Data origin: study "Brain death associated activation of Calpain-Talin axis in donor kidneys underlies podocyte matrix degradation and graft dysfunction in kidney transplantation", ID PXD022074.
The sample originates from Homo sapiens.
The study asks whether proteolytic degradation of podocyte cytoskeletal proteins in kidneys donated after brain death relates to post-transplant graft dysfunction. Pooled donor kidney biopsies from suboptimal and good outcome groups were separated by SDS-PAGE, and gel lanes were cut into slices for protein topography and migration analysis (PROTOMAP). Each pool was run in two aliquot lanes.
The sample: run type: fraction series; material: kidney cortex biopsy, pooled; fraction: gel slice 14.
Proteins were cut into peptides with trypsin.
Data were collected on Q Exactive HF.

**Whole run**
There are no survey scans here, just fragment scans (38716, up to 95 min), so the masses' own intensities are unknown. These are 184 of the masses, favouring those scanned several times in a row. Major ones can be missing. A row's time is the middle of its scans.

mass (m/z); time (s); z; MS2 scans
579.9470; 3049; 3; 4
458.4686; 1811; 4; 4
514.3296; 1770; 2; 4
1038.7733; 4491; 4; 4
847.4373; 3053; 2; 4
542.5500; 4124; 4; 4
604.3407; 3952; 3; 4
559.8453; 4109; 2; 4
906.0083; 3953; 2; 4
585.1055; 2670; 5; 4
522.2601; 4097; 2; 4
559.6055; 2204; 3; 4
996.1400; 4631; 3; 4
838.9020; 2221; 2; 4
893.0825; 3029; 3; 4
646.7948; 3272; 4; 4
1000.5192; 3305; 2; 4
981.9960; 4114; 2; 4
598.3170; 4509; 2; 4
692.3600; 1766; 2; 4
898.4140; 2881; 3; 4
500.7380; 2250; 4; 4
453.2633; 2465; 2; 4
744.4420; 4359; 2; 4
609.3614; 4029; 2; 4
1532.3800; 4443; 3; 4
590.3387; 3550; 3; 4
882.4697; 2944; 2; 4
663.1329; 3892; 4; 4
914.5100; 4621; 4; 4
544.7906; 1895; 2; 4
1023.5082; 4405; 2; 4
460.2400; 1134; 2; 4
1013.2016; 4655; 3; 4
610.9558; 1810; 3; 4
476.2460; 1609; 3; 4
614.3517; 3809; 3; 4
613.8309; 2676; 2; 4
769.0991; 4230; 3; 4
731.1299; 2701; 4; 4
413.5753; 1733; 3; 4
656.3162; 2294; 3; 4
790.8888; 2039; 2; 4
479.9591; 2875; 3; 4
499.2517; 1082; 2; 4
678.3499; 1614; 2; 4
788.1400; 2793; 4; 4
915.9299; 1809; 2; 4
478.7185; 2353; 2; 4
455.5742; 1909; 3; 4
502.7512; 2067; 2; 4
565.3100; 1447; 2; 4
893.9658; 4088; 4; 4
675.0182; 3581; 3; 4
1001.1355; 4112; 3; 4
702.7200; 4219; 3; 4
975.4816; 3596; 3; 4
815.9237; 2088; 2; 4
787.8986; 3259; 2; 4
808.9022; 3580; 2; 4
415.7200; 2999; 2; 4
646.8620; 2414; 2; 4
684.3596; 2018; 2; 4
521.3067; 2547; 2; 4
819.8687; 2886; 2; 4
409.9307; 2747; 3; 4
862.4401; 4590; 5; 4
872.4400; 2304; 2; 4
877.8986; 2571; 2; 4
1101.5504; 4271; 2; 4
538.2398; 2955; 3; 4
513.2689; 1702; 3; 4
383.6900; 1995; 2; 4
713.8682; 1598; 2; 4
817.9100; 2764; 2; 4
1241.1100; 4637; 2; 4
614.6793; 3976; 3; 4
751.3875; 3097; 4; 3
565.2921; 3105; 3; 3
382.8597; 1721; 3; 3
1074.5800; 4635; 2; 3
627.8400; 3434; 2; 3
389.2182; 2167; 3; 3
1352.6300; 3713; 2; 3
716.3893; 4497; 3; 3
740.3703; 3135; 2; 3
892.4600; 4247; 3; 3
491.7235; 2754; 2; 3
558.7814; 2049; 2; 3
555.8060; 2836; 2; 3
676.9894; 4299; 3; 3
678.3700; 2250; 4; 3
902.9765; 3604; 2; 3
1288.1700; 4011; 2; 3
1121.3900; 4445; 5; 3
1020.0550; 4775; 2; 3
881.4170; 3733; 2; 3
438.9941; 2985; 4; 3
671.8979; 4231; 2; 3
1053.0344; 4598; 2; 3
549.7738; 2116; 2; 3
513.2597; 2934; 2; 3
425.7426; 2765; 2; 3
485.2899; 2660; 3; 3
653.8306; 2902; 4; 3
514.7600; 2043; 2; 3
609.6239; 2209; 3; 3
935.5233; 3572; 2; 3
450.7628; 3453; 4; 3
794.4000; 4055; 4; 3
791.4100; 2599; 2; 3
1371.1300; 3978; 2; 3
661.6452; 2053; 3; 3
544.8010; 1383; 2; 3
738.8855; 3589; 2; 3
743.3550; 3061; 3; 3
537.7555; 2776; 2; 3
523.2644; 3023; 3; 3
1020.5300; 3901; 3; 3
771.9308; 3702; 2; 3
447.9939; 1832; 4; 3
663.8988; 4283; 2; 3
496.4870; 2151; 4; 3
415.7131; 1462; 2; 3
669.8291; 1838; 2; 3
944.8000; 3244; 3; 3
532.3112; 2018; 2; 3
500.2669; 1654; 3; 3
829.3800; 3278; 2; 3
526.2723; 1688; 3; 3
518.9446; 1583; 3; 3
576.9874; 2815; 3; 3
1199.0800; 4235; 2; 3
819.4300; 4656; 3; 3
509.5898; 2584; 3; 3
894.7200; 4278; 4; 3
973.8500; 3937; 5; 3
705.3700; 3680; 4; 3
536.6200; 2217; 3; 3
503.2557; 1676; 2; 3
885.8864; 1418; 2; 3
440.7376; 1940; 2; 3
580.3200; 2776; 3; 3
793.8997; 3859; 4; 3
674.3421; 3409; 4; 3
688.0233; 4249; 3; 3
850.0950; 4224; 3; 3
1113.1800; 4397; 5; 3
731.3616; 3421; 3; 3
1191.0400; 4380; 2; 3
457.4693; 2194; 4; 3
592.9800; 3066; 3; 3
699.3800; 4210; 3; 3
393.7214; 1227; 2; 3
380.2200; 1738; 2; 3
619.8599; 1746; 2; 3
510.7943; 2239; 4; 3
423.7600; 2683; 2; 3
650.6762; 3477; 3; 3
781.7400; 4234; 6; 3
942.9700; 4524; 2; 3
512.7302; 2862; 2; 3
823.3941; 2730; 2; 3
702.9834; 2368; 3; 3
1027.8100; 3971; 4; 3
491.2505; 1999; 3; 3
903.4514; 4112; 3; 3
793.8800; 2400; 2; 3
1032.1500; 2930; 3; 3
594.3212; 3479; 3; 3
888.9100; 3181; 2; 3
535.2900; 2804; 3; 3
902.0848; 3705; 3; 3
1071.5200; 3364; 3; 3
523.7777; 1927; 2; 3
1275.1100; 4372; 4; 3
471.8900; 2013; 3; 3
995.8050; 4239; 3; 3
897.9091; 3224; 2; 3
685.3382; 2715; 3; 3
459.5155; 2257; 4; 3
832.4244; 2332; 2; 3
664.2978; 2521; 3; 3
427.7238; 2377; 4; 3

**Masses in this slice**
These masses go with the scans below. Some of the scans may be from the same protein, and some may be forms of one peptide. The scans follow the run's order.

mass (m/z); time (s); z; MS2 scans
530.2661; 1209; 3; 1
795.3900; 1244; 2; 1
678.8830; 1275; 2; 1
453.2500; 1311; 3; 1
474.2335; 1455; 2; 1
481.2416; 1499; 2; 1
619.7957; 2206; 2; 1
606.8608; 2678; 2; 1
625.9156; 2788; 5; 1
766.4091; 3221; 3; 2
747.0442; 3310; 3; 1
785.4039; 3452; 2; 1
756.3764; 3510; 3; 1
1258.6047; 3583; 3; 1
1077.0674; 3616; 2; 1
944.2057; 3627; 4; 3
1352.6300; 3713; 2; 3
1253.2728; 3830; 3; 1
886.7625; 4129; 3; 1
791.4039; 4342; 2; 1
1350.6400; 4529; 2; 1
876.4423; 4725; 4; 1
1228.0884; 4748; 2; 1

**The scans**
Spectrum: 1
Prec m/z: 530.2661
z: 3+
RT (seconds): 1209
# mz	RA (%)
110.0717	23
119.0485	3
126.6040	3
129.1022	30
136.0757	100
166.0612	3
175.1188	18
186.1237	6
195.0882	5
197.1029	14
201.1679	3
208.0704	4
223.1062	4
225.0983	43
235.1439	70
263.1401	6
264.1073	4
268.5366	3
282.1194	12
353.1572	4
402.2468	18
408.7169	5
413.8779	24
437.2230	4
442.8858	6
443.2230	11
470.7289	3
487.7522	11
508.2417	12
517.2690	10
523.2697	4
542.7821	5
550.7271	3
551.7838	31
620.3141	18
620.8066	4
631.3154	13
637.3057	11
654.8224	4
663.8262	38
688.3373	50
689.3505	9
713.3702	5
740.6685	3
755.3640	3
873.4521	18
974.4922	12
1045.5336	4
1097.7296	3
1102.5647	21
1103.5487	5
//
Fragment ions: 110.0717 is imm H; 136.0757 is imm Y; 175.1188 is y1; 186.1237 is internal-GK; 195.0882 is internal-HG; 197.1029 is internal-SH-CO; 225.0983 is internal-SH; 235.1439 is a2; 263.1401 is b2; 264.1073 is internal-SHG-H2O; 282.1194 is internal-SHG; 353.1572 is internal-SHGA; 402.2468 is y3; 408.7169 is y7++; 413.8779 is y12+++; 437.2230 is y8++; 442.8858 is y13+++; 470.7289 is b10-H2O++; 487.7522 is y9++; 517.2690 is y4; 523.2697 is y10++; 542.7821 is y11-H2O++; 551.7838 is y11++; 620.3141 is y12++; 631.3154 is y5; 654.8224 is y13-H2O++; 663.8262 is y13++; 688.3373 is y6; 713.3702 is y14++; 873.4521 is y8; 974.4922 is y9; 1045.5336 is y10; 1102.5647 is y11
Call: YVSHGATGKGNDQVR
Assignment confidence: near certain, 99%
Protein: Argininosuccinate synthase (ASS1, P00966)

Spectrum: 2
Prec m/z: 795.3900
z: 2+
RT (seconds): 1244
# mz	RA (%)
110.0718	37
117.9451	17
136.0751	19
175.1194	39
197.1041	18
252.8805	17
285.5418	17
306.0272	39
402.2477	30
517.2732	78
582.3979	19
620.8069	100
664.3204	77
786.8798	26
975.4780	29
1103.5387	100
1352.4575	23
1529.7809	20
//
Against scan 1, this peptide measures about 0.99 Da heavier. The peaks in common include that scan's y1, y3 and y4. Moved by the same mass, divided by the ion's charge: that scan's y9 to 975.4780, y11 to 1103.5387, y12++ to 620.8069, y13++ to 664.3204.
Fragment ions: 110.0718 is imm H; 136.0751 is imm Y; 175.1194 is y1; 402.2477 is y3; 517.2732 is y4; 620.8069 is y12++; 664.3204 is y13++; 786.8798 is p-NH3++; 975.4780 is y9; 1103.5387 is y11
Call: YVSHGATGKGN[+0.9840]DQVR
Assignment confidence: near certain, 98%
Protein: Argininosuccinate synthase (ASS1, P00966)

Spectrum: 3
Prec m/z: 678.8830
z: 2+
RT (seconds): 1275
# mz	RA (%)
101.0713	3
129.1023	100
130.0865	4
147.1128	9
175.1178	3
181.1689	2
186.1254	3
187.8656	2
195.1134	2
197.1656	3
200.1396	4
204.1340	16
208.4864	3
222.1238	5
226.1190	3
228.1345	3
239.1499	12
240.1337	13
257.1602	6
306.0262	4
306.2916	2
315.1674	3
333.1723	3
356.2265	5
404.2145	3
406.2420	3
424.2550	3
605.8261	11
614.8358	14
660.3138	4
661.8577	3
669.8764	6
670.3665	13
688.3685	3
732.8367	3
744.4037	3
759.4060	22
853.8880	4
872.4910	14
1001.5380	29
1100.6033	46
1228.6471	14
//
Fragment ions: 101.0713 is imm Q; 129.1023 is y1-H2O; 130.0865 is y1-NH3; 147.1128 is y1; 200.1396 is y2-H2O; 228.1345 is internal-QV; 239.1499 is b2-H2O; 240.1337 is b2-NH3; 257.1602 is b2; 356.2265 is b3; 404.2145 is y4; 605.8261 is b11++; 614.8358 is y11++; 669.8764 is p-H2O++; 670.3665 is p-NH3++; 688.3685 is y6; 759.4060 is y7; 872.4910 is y8; 1001.5380 is y9; 1100.6033 is y10; 1228.6471 is y11
Call: KQVEIAQREGAK
Assignment confidence: near certain, 99%
Protein: Argininosuccinate synthase (ASS1, P00966)

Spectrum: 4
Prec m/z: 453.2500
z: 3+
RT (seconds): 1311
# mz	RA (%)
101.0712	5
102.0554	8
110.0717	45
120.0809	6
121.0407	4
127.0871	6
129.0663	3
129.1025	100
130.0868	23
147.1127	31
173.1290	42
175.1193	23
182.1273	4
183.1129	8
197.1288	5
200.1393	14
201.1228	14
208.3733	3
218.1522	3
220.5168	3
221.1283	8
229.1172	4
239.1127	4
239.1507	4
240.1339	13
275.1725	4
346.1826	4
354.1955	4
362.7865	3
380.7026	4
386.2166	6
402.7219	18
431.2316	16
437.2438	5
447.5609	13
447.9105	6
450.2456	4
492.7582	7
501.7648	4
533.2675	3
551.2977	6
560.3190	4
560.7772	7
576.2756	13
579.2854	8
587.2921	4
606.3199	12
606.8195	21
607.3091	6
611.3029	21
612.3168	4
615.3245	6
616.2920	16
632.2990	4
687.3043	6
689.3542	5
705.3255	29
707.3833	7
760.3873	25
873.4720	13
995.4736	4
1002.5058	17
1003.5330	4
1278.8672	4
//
Compared with scan 3, the neutral mass is about 0.98 Da heavier. The peaks in common include that scan's y1. Moved by the same mass, divided by the ion's charge: scan 3's b11++ to 606.3199, y6 to 689.3542, y7 to 760.3873, y8 to 873.4720, y9 to 1002.5058.
Fragment ions: 101.0712 is imm Q; 102.0554 is imm E; 120.0809 is b2-H2O++; 129.1025 is y1-H2O; 130.0868 is y1-NH3; 147.1127 is y1; 200.1393 is y2-H2O; 201.1228 is y2-NH3; 218.1522 is y2; 239.1507 is b2-H2O; 240.1339 is b2-NH3; 275.1725 is y3; 380.7026 is y7++; 437.2438 is y8++; 492.7582 is y9-H2O++; 501.7648 is y9++; 551.2977 is y10++; 560.3190 is y5; 606.3199 is b11++; 606.8195 is y11-NH3++; 615.3245 is y11++; 689.3542 is y6; 760.3873 is y7; 873.4720 is y8; 1002.5058 is y9
Call: KQVEIAQ[+0.9840]REGAK
Assignment confidence: near certain, 99%
Protein: Argininosuccinate synthase (ASS1, P00966)

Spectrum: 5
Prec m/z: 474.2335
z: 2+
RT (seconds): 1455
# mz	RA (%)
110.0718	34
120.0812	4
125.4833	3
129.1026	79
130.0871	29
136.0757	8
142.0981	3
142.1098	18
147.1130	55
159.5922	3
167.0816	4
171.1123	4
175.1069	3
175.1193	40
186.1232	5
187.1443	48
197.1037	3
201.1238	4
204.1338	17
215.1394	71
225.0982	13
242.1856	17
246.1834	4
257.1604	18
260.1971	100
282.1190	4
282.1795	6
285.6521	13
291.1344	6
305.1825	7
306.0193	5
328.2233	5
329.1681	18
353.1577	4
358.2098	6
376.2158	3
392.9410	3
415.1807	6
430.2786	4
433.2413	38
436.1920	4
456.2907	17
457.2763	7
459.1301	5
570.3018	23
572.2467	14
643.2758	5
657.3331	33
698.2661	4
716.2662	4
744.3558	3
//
Fragment ions: 110.0718 is imm H; 129.1026 is y1-H2O; 130.0871 is y1-NH3; 136.0757 is imm Y; 147.1130 is y1; 186.1232 is y2-H2O; 204.1338 is y2; 282.1190 is internal-SHG; 285.6521 is y6++; 291.1344 is b2; 305.1825 is y3; 329.1681 is y7++; 353.1577 is internal-SHGA; 358.2098 is y4-H2O; 376.2158 is y4; 433.2413 is y5; 570.3018 is y6; 572.2467 is b5; 643.2758 is b6; 657.3331 is y7
Call: [+27.9949]-YVSHGATGK
Assignment confidence: very likely, 90%
Protein: Argininosuccinate synthase (ASS1, P00966)

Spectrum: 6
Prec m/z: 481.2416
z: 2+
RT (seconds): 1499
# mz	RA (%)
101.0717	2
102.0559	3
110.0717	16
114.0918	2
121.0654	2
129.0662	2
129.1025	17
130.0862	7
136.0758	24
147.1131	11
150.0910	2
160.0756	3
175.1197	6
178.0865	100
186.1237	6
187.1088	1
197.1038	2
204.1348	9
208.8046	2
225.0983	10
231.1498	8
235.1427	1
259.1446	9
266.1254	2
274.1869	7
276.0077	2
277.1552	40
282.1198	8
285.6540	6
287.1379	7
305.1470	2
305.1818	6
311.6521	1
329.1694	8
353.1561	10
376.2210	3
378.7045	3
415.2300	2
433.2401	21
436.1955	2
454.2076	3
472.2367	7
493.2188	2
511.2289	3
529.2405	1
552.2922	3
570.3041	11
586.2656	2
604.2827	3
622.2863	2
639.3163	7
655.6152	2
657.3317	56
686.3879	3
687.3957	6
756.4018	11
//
Relative to scan 5, the neutral mass is about 14.02 Da heavier. Shared peaks include scan 5's y2, y3, y4, y5, y6, y6++, y7 and y7++. Moved by the same mass: that scan's b2 to 305.1470, b5 to 586.2656.
Fragment ions: 101.0717 is internal-GA-CO; 110.0717 is imm H; 129.0662 is internal-GA; 129.1025 is y1-H2O; 130.0862 is y1-NH3; 136.0758 is imm Y; 147.1131 is y1; 178.0865 is a1; 186.1237 is y2-H2O; 187.1088 is y2-NH3; 197.1038 is internal-SH-CO; 204.1348 is y2; 225.0983 is internal-SH; 266.1254 is internal-HGA; 277.1552 is a2; 282.1198 is internal-SHG; 285.6540 is y6++; 287.1379 is b2-H2O; 305.1470 is b2; 305.1818 is y3; 329.1694 is y7++; 353.1561 is internal-SHGA; 376.2210 is y4; 378.7045 is y8++; 415.2300 is y5-H2O; 433.2401 is y5; 472.2367 is p-H2O++; 511.2289 is b4-H2O; 529.2405 is b4; 552.2922 is y6-H2O; 570.3041 is y6; 586.2656 is b5; 639.3163 is y7-H2O; 657.3317 is y7; 756.4018 is y8
Call: [+42.0106]-YVSHGATGK
Assignment confidence: very likely, 90%
Protein: Argininosuccinate synthase (ASS1, P00966)

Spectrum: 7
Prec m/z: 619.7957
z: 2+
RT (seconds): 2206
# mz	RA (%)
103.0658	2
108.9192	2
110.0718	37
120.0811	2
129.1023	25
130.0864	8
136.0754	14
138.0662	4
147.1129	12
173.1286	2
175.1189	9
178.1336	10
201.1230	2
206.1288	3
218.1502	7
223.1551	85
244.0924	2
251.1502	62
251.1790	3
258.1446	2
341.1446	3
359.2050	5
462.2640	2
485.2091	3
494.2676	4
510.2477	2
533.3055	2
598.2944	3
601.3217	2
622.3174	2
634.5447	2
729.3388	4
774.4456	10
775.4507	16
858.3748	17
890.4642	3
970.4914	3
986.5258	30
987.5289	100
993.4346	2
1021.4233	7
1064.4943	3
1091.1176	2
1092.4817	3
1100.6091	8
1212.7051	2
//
Fragment ions: 129.1023 is y1-H2O; 130.0864 is y1-NH3; 136.0754 is imm Y; 147.1129 is y1; 201.1230 is y2-NH3; 218.1502 is y2; 485.2091 is b4; 510.2477 is y4; 598.2944 is b5; 729.3388 is b6; 858.3748 is b7; 1021.4233 is b8; 1092.4817 is b9
Call: [+42.0106]-GRNDLMEYAK
Assignment confidence: long shot, 35%
Protein: Argininosuccinate synthase (ASS1, P00966), if the peptide is right

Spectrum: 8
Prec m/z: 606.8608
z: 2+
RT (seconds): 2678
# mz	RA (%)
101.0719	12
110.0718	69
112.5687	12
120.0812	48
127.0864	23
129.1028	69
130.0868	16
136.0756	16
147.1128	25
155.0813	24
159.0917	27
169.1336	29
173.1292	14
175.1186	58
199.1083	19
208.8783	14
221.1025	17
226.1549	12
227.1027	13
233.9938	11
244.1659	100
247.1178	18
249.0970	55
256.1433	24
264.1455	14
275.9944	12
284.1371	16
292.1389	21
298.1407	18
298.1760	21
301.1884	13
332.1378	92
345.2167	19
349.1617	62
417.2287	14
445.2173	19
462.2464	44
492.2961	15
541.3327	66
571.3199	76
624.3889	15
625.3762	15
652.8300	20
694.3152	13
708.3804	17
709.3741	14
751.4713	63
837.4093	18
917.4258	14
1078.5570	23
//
Fragment ions: 101.0719 is imm Q; 110.0718 is imm H; 127.0864 is a1; 129.1028 is y1-H2O; 130.0868 is y1-NH3; 147.1128 is y1; 155.0813 is b1; 199.1083 is internal-TP; 226.1549 is y2-H2O; 244.1659 is y2; 264.1455 is a2; 292.1389 is b2; 298.1760 is internal-PVT; 332.1378 is b3-NH3; 345.2167 is y3; 349.1617 is b3; 445.2173 is b4-NH3; 462.2464 is b4; 541.3327 is y5; 751.4713 is y7
Call: [+26.0157]-QHGIPIPVTPK
Assignment confidence: very likely, 90%
Protein: Argininosuccinate synthase (ASS1, P00966)

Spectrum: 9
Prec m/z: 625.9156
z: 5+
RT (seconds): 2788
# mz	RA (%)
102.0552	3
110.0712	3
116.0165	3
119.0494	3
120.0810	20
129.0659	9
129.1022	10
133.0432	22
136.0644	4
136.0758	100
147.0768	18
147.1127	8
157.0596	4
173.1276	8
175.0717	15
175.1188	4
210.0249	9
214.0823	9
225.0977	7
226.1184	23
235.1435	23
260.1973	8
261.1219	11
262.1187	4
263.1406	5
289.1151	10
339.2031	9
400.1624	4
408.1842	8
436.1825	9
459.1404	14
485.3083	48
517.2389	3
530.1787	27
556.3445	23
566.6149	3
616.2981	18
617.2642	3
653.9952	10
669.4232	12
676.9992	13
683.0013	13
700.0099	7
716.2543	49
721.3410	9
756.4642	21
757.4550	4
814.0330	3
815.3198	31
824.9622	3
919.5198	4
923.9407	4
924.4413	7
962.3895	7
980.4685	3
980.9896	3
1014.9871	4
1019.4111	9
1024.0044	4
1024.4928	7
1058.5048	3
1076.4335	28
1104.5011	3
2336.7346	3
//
Fragment ions: 102.0552 is imm E; 110.0712 is imm H; 120.0810 is imm F; 129.0659 is internal-GA; 129.1022 is y1-H2O; 133.0432 is imm C(cam); 136.0758 is imm Y; 147.1127 is y1; 225.0977 is internal-SH; 226.1184 is internal-PQ; 235.1435 is a2; 260.1973 is y2; 263.1406 is b2; 339.2031 is internal-PQI; 485.3083 is y4; 556.3445 is y5; 616.2981 is b17+++; 653.9952 is b18+++; 669.4232 is y6; 683.0013 is b19+++; 756.4642 is y7; 919.5198 is y8; 923.9407 is b17++; 924.4413 is b17++ iso1; 980.4685 is b18++; 1014.9871 is b19-H2O++; 1024.0044 is b19++
Call: YVSHGATGKGNDQVRFELSC[+57.0215]YSLAPQIK
Assignment confidence: very likely, 90%
Protein: Argininosuccinate synthase (ASS1, P00966)

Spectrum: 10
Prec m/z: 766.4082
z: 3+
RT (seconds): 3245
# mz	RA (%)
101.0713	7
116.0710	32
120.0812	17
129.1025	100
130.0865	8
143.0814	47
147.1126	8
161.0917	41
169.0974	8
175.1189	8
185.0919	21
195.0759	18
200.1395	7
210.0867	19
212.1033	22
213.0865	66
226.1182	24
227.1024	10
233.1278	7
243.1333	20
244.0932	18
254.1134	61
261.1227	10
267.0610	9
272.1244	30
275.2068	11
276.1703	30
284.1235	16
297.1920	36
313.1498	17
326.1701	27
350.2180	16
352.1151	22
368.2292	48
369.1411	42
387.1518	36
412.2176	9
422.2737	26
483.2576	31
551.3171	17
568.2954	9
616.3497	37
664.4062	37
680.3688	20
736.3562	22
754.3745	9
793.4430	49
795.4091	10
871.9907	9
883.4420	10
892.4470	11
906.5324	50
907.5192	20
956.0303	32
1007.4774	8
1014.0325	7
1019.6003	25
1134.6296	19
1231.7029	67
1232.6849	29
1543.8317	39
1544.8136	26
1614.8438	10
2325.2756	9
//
Fragment ions: 101.0713 is imm Q; 116.0710 is a1; 120.0812 is imm F; 129.1025 is y1-H2O; 130.0865 is y1-NH3; 147.1126 is y1; 169.0974 is internal-PA; 185.0919 is internal-DP-CO; 200.1395 is internal-AK; 212.1033 is internal-PN; 213.0865 is internal-DP; 243.1333 is internal-LE; 244.0932 is internal-QD; 254.1134 is b2-H2O; 272.1244 is b2; 275.2068 is y2; 276.1703 is internal-FK; 284.1235 is internal-DPA; 297.1920 is internal-PAK; 313.1498 is internal-PNT; 326.1701 is internal-PDI; 368.2292 is internal-PAKA; 369.1411 is b3-H2O; 387.1518 is b3; 412.2176 is internal-DPAK; 422.2737 is y3; 551.3171 is y4; 568.2954 is internal-PDILE; 616.3497 is y10++; 664.4062 is y5; 736.3562 is b7-H2O; 754.3745 is b7; 793.4430 is y6; 871.9907 is y15++; 906.5324 is y7; 907.5192 is y16++; 956.0303 is y17++; 1019.6003 is y8; 1134.6296 is y9; 1231.7029 is y10; 1543.8317 is y13; 1614.8438 is y14
Call: [+42.0106]-TQDPAKAPNTPDILEIEFKK
Assignment confidence: very likely, 90%
Protein: Argininosuccinate synthase (ASS1, P00966)

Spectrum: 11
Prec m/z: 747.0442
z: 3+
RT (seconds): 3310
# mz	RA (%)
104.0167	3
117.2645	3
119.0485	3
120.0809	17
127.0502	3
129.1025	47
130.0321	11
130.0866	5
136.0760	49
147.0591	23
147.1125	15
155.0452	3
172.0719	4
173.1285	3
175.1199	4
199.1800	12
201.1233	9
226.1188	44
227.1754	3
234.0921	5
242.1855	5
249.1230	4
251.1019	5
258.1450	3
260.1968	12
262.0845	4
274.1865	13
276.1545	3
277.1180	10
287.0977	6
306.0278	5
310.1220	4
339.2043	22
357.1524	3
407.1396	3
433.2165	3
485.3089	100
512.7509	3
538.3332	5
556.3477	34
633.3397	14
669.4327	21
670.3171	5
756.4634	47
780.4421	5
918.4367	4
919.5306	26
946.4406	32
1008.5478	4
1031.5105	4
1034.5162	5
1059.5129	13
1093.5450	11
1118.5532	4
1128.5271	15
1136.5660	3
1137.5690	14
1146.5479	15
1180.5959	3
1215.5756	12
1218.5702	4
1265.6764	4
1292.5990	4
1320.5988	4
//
Compared with scan 9, this peptide measures about 886.43 Da lighter. The peaks in common include that scan's y1, y2, y4, y5, y6, y7 and y8.
Fragment ions: 120.0809 is imm F; 129.1025 is y1-H2O; 130.0866 is y1-NH3; 136.0760 is imm Y; 147.1125 is y1; 155.0452 is b2-NH3; 172.0719 is b2; 173.1285 is internal-LS-CO; 201.1233 is internal-LS; 226.1188 is internal-PQ; 234.0921 is internal-SC[+71.0371]-CO; 242.1855 is y2-H2O; 249.1230 is internal-FE-CO; 251.1019 is internal-YS; 260.1968 is y2; 262.0845 is internal-SC[+71.0371]; 277.1180 is internal-FE; 287.0977 is b3; 339.2043 is internal-PQI; 433.2165 is internal-RFE; 485.3089 is y4; 556.3477 is y5; 669.4327 is y6; 670.3171 is b6; 756.4634 is y7; 918.4367 is a8; 919.5306 is y8; 946.4406 is b8; 1034.5162 is y17++; 1059.5129 is b9; 1118.5532 is a10; 1128.5271 is b10-H2O; 1146.5479 is b10; 1180.5959 is y10; 1292.5990 is a11; 1320.5988 is b11
Call: GNDQVRFELSC[+71.0371]YSLAPQIK
Assignment confidence: very likely, 90%
Protein: Argininosuccinate synthase (ASS1, P00966)

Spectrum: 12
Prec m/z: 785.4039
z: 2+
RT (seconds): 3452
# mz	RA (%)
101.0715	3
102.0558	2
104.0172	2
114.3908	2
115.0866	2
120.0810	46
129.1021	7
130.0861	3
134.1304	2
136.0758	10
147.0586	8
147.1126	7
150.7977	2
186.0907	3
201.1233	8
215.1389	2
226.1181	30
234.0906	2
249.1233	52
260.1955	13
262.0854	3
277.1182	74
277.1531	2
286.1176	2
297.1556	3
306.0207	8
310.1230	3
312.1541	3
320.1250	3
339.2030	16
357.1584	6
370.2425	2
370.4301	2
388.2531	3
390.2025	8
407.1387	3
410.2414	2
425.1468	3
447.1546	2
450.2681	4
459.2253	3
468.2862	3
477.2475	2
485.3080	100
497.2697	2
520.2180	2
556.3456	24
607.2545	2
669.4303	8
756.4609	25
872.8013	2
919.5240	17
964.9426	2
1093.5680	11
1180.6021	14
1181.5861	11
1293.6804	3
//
Compared with scan 11, this peptide measures about 669.32 Da lighter. Recurring here: scan 11's y1, y2, y4, y5, y6, y7, y8 and y10. Shifted by that mass: scan 11's b8 to 277.1182 (b2 here), b9 to 390.2025 (b3 here).
Fragment ions: 101.0715 is imm Q; 102.0558 is imm E; 120.0810 is imm F; 129.1021 is y1-H2O; 130.0861 is y1-NH3; 136.0758 is imm Y; 147.1126 is y1; 201.1233 is internal-LS; 226.1181 is internal-PQ; 234.0906 is internal-SC[+71.0371]-CO; 249.1233 is a2; 260.1955 is y2; 262.0854 is internal-SC[+71.0371]; 277.1182 is b2; 297.1556 is internal-APQ; 339.2030 is internal-PQI; 370.2425 is y3-H2O; 388.2531 is y3; 390.2025 is b3; 407.1387 is internal-SC[+71.0371]Y-H2O; 410.2414 is internal-LAPQ; 425.1468 is internal-SC[+71.0371]Y; 459.2253 is b4-H2O; 468.2862 is y4-NH3; 485.3080 is y4; 556.3456 is y5; 669.4303 is y6; 756.4609 is y7; 919.5240 is y8; 1093.5680 is y9; 1180.6021 is y10; 1293.6804 is y11
Call: FELSC[+71.0371]YSLAPQIK
Assignment confidence: very likely, 90%
Protein: Argininosuccinate synthase (ASS1, P00966)

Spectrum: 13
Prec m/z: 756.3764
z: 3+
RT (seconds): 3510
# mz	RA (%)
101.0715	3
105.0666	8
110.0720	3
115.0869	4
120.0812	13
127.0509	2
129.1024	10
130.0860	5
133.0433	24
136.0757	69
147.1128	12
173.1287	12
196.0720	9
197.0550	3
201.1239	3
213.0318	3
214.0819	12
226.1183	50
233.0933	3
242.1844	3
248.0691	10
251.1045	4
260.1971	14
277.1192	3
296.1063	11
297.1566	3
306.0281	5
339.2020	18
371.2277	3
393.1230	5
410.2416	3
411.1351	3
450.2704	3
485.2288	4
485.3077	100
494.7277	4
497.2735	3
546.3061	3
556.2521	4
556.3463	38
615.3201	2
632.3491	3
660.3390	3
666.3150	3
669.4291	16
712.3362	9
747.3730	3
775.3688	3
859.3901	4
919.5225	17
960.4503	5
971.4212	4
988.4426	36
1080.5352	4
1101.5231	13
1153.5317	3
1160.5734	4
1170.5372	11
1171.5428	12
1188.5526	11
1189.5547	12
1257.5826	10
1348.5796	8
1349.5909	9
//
Compared with scan 11, this peptide measures about 28.00 Da heavier. Recurring here: that scan's y1, y2, y4, y5, y6 and y8. Moved by the same mass: scan 11's b11 to 1348.5796.
Fragment ions: 101.0715 is imm Q; 120.0812 is imm F; 129.1024 is y1-H2O; 130.0860 is y1-NH3; 133.0433 is imm C(cam); 136.0757 is imm Y; 147.1128 is y1; 173.1287 is internal-LS-CO; 196.0720 is b2-H2O; 197.0550 is b2-NH3; 201.1239 is internal-LS; 214.0819 is b2; 226.1183 is internal-PQ; 233.0933 is internal-YS-H2O; 242.1844 is y2-H2O; 248.0691 is internal-SC[+57.0215]; 251.1045 is internal-YS; 260.1971 is y2; 277.1192 is internal-FE; 297.1566 is internal-APQ; 339.2020 is internal-PQI; 371.2277 is y3-NH3; 393.1230 is internal-SC[+57.0215]Y-H2O; 410.2416 is internal-LAPQ; 411.1351 is internal-SC[+57.0215]Y; 485.3077 is y4; 494.7277 is b8++; 546.3061 is internal-RFEL; 556.3463 is y5; 669.4291 is y6; 712.3362 is b6; 919.5225 is y8; 960.4503 is a8; 971.4212 is b8-NH3; 988.4426 is b8; 1101.5231 is b9; 1160.5734 is a10; 1170.5372 is b10-H2O; 1171.5428 is b10-NH3; 1188.5526 is b10; 1189.5547 is b10 iso1; 1348.5796 is b11; 1349.5909 is b11 iso1
Call: [+42.0106]-GNDQVRFELSC[+57.0215]YSLAPQIK
Assignment confidence: very likely, 85%
Protein: Argininosuccinate synthase (ASS1, P00966)

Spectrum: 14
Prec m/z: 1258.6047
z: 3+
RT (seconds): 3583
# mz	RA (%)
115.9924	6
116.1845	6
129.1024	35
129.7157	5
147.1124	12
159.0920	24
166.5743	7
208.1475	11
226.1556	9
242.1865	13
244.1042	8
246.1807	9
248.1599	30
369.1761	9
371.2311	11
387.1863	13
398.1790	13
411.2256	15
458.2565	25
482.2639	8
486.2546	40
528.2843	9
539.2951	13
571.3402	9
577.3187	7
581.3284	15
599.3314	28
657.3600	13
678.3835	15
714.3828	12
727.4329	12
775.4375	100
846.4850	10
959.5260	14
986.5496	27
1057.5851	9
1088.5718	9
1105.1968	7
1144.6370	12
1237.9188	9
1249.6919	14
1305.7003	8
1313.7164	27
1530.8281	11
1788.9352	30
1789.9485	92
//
Fragment ions: 129.1024 is y1-H2O; 147.1124 is y1; 159.0920 is imm W; 248.1599 is y2; 398.1790 is b3; 411.2256 is y3; 528.2843 is internal-PPGLY; 539.2951 is internal-PKNQA; 581.3284 is y5; 657.3600 is y12++; 678.3835 is y6; 714.3828 is y13++; 775.4375 is y7; 846.4850 is y8; 1088.5718 is y10; 1313.7164 is y12
Call: NPWSMDENLM[+15.9949]HISYEAGILENPKNQAPPGLYTK
Assignment confidence: toss-up, 45%
Other contenders: NPWSM[+15.9949]DENLMHISYEAGILENPKNQAPPGLYTK (toss-up, 45%)
These differ only in where the modification sits.
Protein: Argininosuccinate synthase (ASS1, P00966)

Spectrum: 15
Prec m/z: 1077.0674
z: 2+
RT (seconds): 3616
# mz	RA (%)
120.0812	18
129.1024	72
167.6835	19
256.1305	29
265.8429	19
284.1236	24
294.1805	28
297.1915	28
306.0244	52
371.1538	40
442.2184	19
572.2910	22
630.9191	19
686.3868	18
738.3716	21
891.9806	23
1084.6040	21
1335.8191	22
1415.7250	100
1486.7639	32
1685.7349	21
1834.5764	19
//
Fragment ions: 120.0812 is imm F; 129.1024 is y1-H2O; 256.1305 is b2; 284.1236 is internal-DPA; 294.1805 is y2; 297.1915 is internal-PAK; 371.1538 is b3; 738.3716 is b7; 891.9806 is y16++; 1415.7250 is y12; 1486.7639 is y13
Call: [+26.0157]-TQDPAKAPNTPDILEIEFK
Assignment confidence: long shot, 35%
Protein: Argininosuccinate synthase (ASS1, P00966), if the peptide is right

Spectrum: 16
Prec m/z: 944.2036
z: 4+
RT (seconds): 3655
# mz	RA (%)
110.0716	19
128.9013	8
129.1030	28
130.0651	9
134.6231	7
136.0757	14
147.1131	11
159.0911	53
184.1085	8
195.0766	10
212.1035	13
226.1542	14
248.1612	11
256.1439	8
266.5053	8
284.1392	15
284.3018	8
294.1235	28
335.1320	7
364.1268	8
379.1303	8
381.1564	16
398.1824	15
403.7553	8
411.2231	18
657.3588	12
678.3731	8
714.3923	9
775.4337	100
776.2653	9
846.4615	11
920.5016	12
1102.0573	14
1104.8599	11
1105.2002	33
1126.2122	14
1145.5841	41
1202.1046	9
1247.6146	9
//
Fragment ions: 110.0716 is imm H; 129.1030 is y1-H2O; 136.0757 is imm Y; 147.1131 is y1; 159.0911 is imm W; 184.1085 is a2; 195.0766 is b2-NH3; 212.1035 is b2; 226.1542 is internal-PK; 248.1612 is y2; 256.1439 is internal-PW-CO; 284.1392 is internal-PW; 381.1564 is b3-NH3; 398.1824 is b3; 411.2231 is y3; 657.3588 is y12++; 678.3731 is y6; 714.3923 is y13++; 775.4337 is y7; 846.4615 is y8; 920.5016 is y17++; 1102.0573 is y20++; 1126.2122 is y30+++; 1145.5841 is y21++
Call: NPWSMDENLM[+15.9949]HISYEAGILENPKNQAPPGLYTK
Assignment confidence: toss-up, 45%
Other contenders: NPWSM[+15.9949]DENLMHISYEAGILENPKNQAPPGLYTK (toss-up, 40%)
These differ only in where the modification sits.
Protein: Argininosuccinate synthase (ASS1, P00966)

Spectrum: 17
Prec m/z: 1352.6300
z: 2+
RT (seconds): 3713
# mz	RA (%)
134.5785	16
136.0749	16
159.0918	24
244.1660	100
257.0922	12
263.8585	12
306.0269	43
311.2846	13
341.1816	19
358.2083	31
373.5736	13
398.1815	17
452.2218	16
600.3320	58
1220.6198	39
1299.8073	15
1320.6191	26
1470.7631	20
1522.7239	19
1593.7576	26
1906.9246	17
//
Fragment ions: 136.0749 is imm Y; 159.0918 is imm W; 244.1660 is y2; 341.1816 is y3-NH3; 358.2083 is y3; 398.1815 is b3; 600.3320 is y5; 1220.6198 is y11; 1320.6191 is p-CH4SO++; 1470.7631 is y13
Call: NPWSMDENLM[+15.9949]HISYEAGILENPK
Assignment confidence: toss-up, 45%
Other contenders: NPWSM[+15.9949]DENLMHISYEAGILENPK (toss-up, 45%)
These differ only in where the modification sits.
Protein: Argininosuccinate synthase (ASS1, P00966)

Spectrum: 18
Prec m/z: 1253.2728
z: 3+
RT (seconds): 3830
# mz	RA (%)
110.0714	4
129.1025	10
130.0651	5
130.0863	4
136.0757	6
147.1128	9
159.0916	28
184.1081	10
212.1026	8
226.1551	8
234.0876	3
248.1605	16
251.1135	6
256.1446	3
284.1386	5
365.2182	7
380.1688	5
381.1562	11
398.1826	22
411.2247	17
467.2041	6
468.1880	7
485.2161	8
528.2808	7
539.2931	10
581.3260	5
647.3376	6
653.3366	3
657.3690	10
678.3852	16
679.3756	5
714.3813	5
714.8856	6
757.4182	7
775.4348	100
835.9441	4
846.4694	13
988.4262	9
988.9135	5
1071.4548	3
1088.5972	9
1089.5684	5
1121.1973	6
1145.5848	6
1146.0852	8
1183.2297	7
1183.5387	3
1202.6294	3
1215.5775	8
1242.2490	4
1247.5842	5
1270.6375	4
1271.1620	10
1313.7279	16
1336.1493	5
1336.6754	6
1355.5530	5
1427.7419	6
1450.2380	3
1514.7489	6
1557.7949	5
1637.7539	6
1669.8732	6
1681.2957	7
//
Fragment ions: 110.0714 is imm H; 129.1025 is y1-H2O; 130.0863 is y1-NH3; 136.0757 is imm Y; 147.1128 is y1; 159.0916 is imm W; 184.1081 is a2; 212.1026 is b2; 226.1551 is internal-PK; 248.1605 is y2; 256.1446 is internal-PW-CO; 284.1386 is internal-PW; 365.2182 is internal-PPGL; 380.1688 is b3-H2O; 381.1562 is b3-NH3; 398.1826 is b3; 411.2247 is y3; 467.2041 is b4-H2O; 468.1880 is b4-NH3; 485.2161 is b4; 528.2808 is internal-PPGLY; 539.2931 is internal-PKNQA; 581.3260 is y5; 657.3690 is y12++; 678.3852 is y6; 714.3813 is y13++; 714.8856 is y13++ iso1; 757.4182 is y7-H2O; 775.4348 is y7; 846.4694 is y8; 988.4262 is b17++; 1145.5848 is y21++; 1146.0852 is y21++ iso1; 1247.5842 is p-NH3+++; 1270.6375 is y23++; 1313.7279 is y12; 1355.5530 is b11; 1427.7419 is y13; 1669.8732 is y15
Call: NPWSMDENLMHISYEAGILENPKNQAPPGLYTK
Assignment confidence: near certain, 99%
Protein: Argininosuccinate synthase (ASS1, P00966)

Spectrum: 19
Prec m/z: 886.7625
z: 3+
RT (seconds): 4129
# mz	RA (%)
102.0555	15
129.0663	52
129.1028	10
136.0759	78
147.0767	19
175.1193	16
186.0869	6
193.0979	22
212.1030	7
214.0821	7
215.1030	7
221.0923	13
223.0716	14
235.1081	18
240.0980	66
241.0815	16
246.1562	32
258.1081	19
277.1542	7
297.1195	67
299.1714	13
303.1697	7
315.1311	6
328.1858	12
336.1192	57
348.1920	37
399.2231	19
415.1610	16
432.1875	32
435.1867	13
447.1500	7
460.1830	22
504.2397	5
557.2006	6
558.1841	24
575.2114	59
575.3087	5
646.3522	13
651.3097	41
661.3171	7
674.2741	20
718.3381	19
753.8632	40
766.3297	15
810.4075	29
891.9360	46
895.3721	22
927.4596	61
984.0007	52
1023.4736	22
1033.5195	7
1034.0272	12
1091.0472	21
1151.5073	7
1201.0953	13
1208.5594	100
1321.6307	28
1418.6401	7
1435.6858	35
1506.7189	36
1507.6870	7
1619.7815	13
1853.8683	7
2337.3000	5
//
Fragment ions: 102.0555 is a1; 136.0759 is imm Y; 175.1193 is y1; 186.0869 is internal-QG; 193.0979 is internal-GY-CO; 215.1030 is internal-DV; 221.0923 is internal-GY; 235.1081 is internal-AY; 240.0980 is b2-H2O; 241.0815 is b2-NH3; 246.1562 is y2; 258.1081 is b2; 277.1542 is internal-YL; 297.1195 is b3-H2O; 299.1714 is internal-LAN; 315.1311 is b3; 328.1858 is internal-DVI; 336.1192 is internal-GYD; 348.1920 is internal-IAY; 399.2231 is internal-DVIA; 435.1867 is internal-GYDV; 460.1830 is b4-H2O; 504.2397 is y4; 575.2114 is b5-H2O; 651.3097 is y5; 661.3171 is y11++; 674.2741 is b6-H2O; 718.3381 is y12++; 753.8632 is y13++; 766.3297 is y6; 810.4075 is y14++; 891.9360 is y15++; 895.3721 is y7; 927.4596 is y16++; 984.0007 is y17++; 1023.4736 is y8; 1033.5195 is y18++; 1034.0272 is y18++ iso1; 1091.0472 is y19++; 1201.0953 is y21++; 1208.5594 is y10; 1321.6307 is y11; 1418.6401 is y12-NH3; 1435.6858 is y12; 1506.7189 is y13; 1619.7815 is y14; 1853.8683 is y16
Call: EQGYDVIAYLANIGQKEDFEEAR
Assignment confidence: near certain, 99%
Protein: Argininosuccinate synthase (ASS1, P00966)

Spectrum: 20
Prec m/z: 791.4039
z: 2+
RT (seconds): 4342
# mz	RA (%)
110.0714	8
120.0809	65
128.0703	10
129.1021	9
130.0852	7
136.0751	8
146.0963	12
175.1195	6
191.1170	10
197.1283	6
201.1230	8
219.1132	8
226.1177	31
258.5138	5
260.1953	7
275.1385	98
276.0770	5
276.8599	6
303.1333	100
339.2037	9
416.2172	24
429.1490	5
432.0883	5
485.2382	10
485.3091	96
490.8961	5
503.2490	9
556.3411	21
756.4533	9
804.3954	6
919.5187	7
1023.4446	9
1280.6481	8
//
Compared with scan 12, this peptide measures about 12.00 Da heavier. The peaks in common include that scan's y2, y4, y5, y7 and y8.
Fragment ions: 120.0809 is imm F; 129.1021 is y1-H2O; 130.0852 is y1-NH3; 136.0751 is imm Y; 146.0963 is a1; 201.1230 is internal-LS; 226.1177 is internal-PQ; 260.1953 is y2; 275.1385 is a2; 303.1333 is b2; 339.2037 is internal-PQI; 416.2172 is b3; 485.2382 is b4-H2O; 485.3091 is y4; 503.2490 is b4; 556.3411 is y5; 756.4533 is y7; 919.5187 is y8
Call: [+26.0157]-FELSC[+57.0215]YSLAPQIK
Assignment confidence: very likely, 85%
Protein: Argininosuccinate synthase (ASS1, P00966)

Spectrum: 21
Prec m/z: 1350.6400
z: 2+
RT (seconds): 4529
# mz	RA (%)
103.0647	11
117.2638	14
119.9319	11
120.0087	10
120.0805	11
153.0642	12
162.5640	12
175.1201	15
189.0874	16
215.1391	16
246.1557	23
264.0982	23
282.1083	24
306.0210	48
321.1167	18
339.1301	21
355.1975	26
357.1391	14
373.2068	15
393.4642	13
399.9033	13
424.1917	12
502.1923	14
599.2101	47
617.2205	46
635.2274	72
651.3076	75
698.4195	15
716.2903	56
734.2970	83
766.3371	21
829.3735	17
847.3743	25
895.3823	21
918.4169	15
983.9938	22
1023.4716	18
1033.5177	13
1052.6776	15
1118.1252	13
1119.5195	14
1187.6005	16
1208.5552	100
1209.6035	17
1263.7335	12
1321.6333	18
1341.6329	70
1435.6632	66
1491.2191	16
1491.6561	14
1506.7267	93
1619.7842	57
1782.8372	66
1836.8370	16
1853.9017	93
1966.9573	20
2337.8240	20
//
Compared with scan 19, this peptide measures about 42.00 Da heavier. The peaks in common include that scan's y10, y11, y12, y13, y14, y16, y17++ and y18++. Shifted by that mass: scan 19's b3 to 357.1391.
Fragment ions: 120.0805 is imm F; 175.1201 is y1; 246.1557 is y2; 282.1083 is b2-H2O; 339.1301 is b3-H2O; 357.1391 is b3; 502.1923 is b4-H2O; 617.2205 is b5-H2O; 635.2274 is b5; 651.3076 is y5; 716.2903 is b6-H2O; 734.2970 is b6; 766.3371 is y6; 829.3735 is b7-H2O; 847.3743 is b7; 895.3823 is y7; 918.4169 is b8; 983.9938 is y17++; 1023.4716 is y8; 1033.5177 is y18++; 1208.5552 is y10; 1321.6333 is y11; 1341.6329 is p-H2O++; 1435.6632 is y12; 1506.7267 is y13; 1619.7842 is y14; 1782.8372 is y15; 1853.9017 is y16; 1966.9573 is y17
Call: [+42.0106]-EQGYDVIAYLANIGQKEDFEEAR
Assignment confidence: likely, 65%
Protein: Argininosuccinate synthase (ASS1, P00966), if the peptide is right

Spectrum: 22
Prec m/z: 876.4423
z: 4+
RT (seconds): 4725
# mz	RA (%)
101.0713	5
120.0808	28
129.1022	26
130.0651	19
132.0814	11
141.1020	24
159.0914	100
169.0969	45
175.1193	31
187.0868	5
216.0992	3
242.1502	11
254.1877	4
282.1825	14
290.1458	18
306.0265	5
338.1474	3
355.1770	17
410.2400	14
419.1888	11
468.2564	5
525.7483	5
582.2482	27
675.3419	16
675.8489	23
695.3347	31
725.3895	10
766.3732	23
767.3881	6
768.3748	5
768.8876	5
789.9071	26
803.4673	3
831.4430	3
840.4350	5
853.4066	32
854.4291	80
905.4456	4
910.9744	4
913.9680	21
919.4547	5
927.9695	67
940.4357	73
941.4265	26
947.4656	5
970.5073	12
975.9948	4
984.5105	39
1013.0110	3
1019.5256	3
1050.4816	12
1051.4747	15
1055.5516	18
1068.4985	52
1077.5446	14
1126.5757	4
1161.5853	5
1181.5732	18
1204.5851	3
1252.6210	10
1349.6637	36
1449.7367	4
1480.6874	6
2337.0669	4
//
Fragment ions: 101.0713 is imm Q; 120.0808 is imm F; 141.1020 is internal-PA-CO; 159.0914 is imm W; 169.0969 is internal-PA; 175.1193 is y1; 216.0992 is internal-QS; 242.1502 is internal-IQ; 282.1825 is internal-PAI; 290.1458 is y2; 355.1770 is internal-WPA; 410.2400 is internal-PAIQ; 419.1888 is y3; 468.2564 is internal-IWPA; 525.7483 is y9-H2O++; 582.2482 is y4; 675.3419 is y12++; 675.8489 is b11++; 695.3347 is y5; 725.3895 is b12++; 766.3732 is y6; 768.3748 is y13++; 789.9071 is b13++; 853.4066 is y7; 854.4291 is b14++; 919.4547 is b15-NH3++; 927.9695 is b15++; 940.4357 is y8; 975.9948 is b16-NH3++; 984.5105 is b16++; 1050.4816 is y9-H2O; 1051.4747 is y9-NH3; 1068.4985 is y9; 1077.5446 is b17++; 1161.5853 is b19++; 1181.5732 is y10; 1252.6210 is y11; 1349.6637 is y12
Call: KVFIEDVSREFVEEFIWPAIQSSALYEDR
Assignment confidence: near certain, 99%
Protein: Argininosuccinate synthase (ASS1, P00966)

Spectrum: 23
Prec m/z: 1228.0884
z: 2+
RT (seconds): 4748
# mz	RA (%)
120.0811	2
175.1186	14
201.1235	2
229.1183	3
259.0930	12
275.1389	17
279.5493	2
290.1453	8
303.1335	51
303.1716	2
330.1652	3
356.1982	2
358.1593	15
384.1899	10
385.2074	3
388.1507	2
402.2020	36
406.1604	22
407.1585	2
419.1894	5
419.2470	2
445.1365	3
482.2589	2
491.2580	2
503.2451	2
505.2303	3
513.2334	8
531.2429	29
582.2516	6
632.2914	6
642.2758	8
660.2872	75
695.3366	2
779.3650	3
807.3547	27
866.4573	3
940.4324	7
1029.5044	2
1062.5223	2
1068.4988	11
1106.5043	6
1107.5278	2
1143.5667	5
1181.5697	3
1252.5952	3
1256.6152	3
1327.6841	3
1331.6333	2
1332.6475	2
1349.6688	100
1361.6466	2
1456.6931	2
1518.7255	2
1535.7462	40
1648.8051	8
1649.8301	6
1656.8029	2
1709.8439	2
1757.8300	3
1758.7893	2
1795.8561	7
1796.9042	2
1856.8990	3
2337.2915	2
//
Relative to scan 22, the neutral mass is about 1047.58 Da lighter. Recurring here: scan 22's y2, y3, y4, y5, y8, y9, y10 and y12.
Fragment ions: 120.0811 is imm F; 175.1186 is y1; 201.1235 is internal-VE-CO; 229.1183 is internal-VE; 259.0930 is internal-EE; 275.1389 is a2; 290.1453 is y2; 303.1335 is b2; 358.1593 is internal-VEE; 384.1899 is b3-H2O; 388.1507 is internal-EEF-H2O; 402.2020 is b3; 406.1604 is internal-EEF; 419.1894 is y3; 505.2303 is internal-FVEE; 513.2334 is b4-H2O; 531.2429 is b4; 582.2516 is y4; 632.2914 is a5; 642.2758 is b5-H2O; 660.2872 is b5; 695.3366 is y5; 779.3650 is a6; 807.3547 is b6; 940.4324 is y8; 1068.4988 is y9; 1181.5697 is y10; 1332.6475 is y12-NH3; 1349.6688 is y12; 1518.7255 is y13-NH3; 1535.7462 is y13; 1856.8990 is b16-NH3
Call: [+26.0157]-EFVEEFIWPAIQSSALYEDR
Assignment confidence: very likely, 90%
Protein: Argininosuccinate synthase (ASS1, P00966)

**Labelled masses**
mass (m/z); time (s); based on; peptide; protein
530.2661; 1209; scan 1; YVSHGATGKGNDQVR; ASS1
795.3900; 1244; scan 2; YVSHGATGKGN[+0.9840]DQVR; ASS1
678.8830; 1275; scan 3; KQVEIAQREGAK; ASS1
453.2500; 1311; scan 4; KQVEIAQ[+0.9840]REGAK; ASS1
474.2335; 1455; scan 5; [+27.9949]-YVSHGATGK; ASS1
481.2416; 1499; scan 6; [+42.0106]-YVSHGATGK; ASS1
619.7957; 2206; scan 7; [+42.0106]-GRNDLMEYAK (only a guess); ASS1, if the peptide is right
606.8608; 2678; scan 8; [+26.0157]-QHGIPIPVTPK; ASS1
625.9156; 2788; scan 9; YVSHGATGKGNDQVRFELSC[+57.0215]YSLAPQIK; ASS1
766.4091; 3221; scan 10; [+42.0106]-TQDPAKAPNTPDILEIEFKK; ASS1
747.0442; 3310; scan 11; GNDQVRFELSC[+71.0371]YSLAPQIK; ASS1
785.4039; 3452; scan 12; FELSC[+71.0371]YSLAPQIK; ASS1
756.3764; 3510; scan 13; [+42.0106]-GNDQVRFELSC[+57.0215]YSLAPQIK; ASS1
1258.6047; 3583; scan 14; NPWSMDENLM[+15.9949]HISYEAGILENPKNQAPPGLYTK (site uncertain); ASS1
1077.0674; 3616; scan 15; [+26.0157]-TQDPAKAPNTPDILEIEFK (only a guess); ASS1, if the peptide is right
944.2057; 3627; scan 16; NPWSMDENLM[+15.9949]HISYEAGILENPKNQAPPGLYTK (site uncertain); ASS1
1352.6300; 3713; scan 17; NPWSMDENLM[+15.9949]HISYEAGILENPK (site uncertain); ASS1
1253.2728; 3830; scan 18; NPWSMDENLMHISYEAGILENPKNQAPPGLYTK; ASS1
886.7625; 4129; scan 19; EQGYDVIAYLANIGQKEDFEEAR; ASS1
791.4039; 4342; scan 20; [+26.0157]-FELSC[+57.0215]YSLAPQIK; ASS1
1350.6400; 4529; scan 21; [+42.0106]-EQGYDVIAYLANIGQKEDFEEAR (uncertain); ASS1, if the peptide is right
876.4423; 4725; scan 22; KVFIEDVSREFVEEFIWPAIQSSALYEDR; ASS1
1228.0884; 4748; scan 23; [+26.0157]-EFVEEFIWPAIQSSALYEDR; ASS1

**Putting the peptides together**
- Scans 1, 2, 3, 4, 5, 6, 8, 9, 10, 11, 12, 13, 14, 16, 17, 18, 19, 20, 22 and 23: 13 peptides of Argininosuccinate synthase (ASS1, P00966). These scans cover residues 26-48, 58-86, 101-140 and 166-229 of its 412 residues. Scans 7, 15 and 21 may belong here too.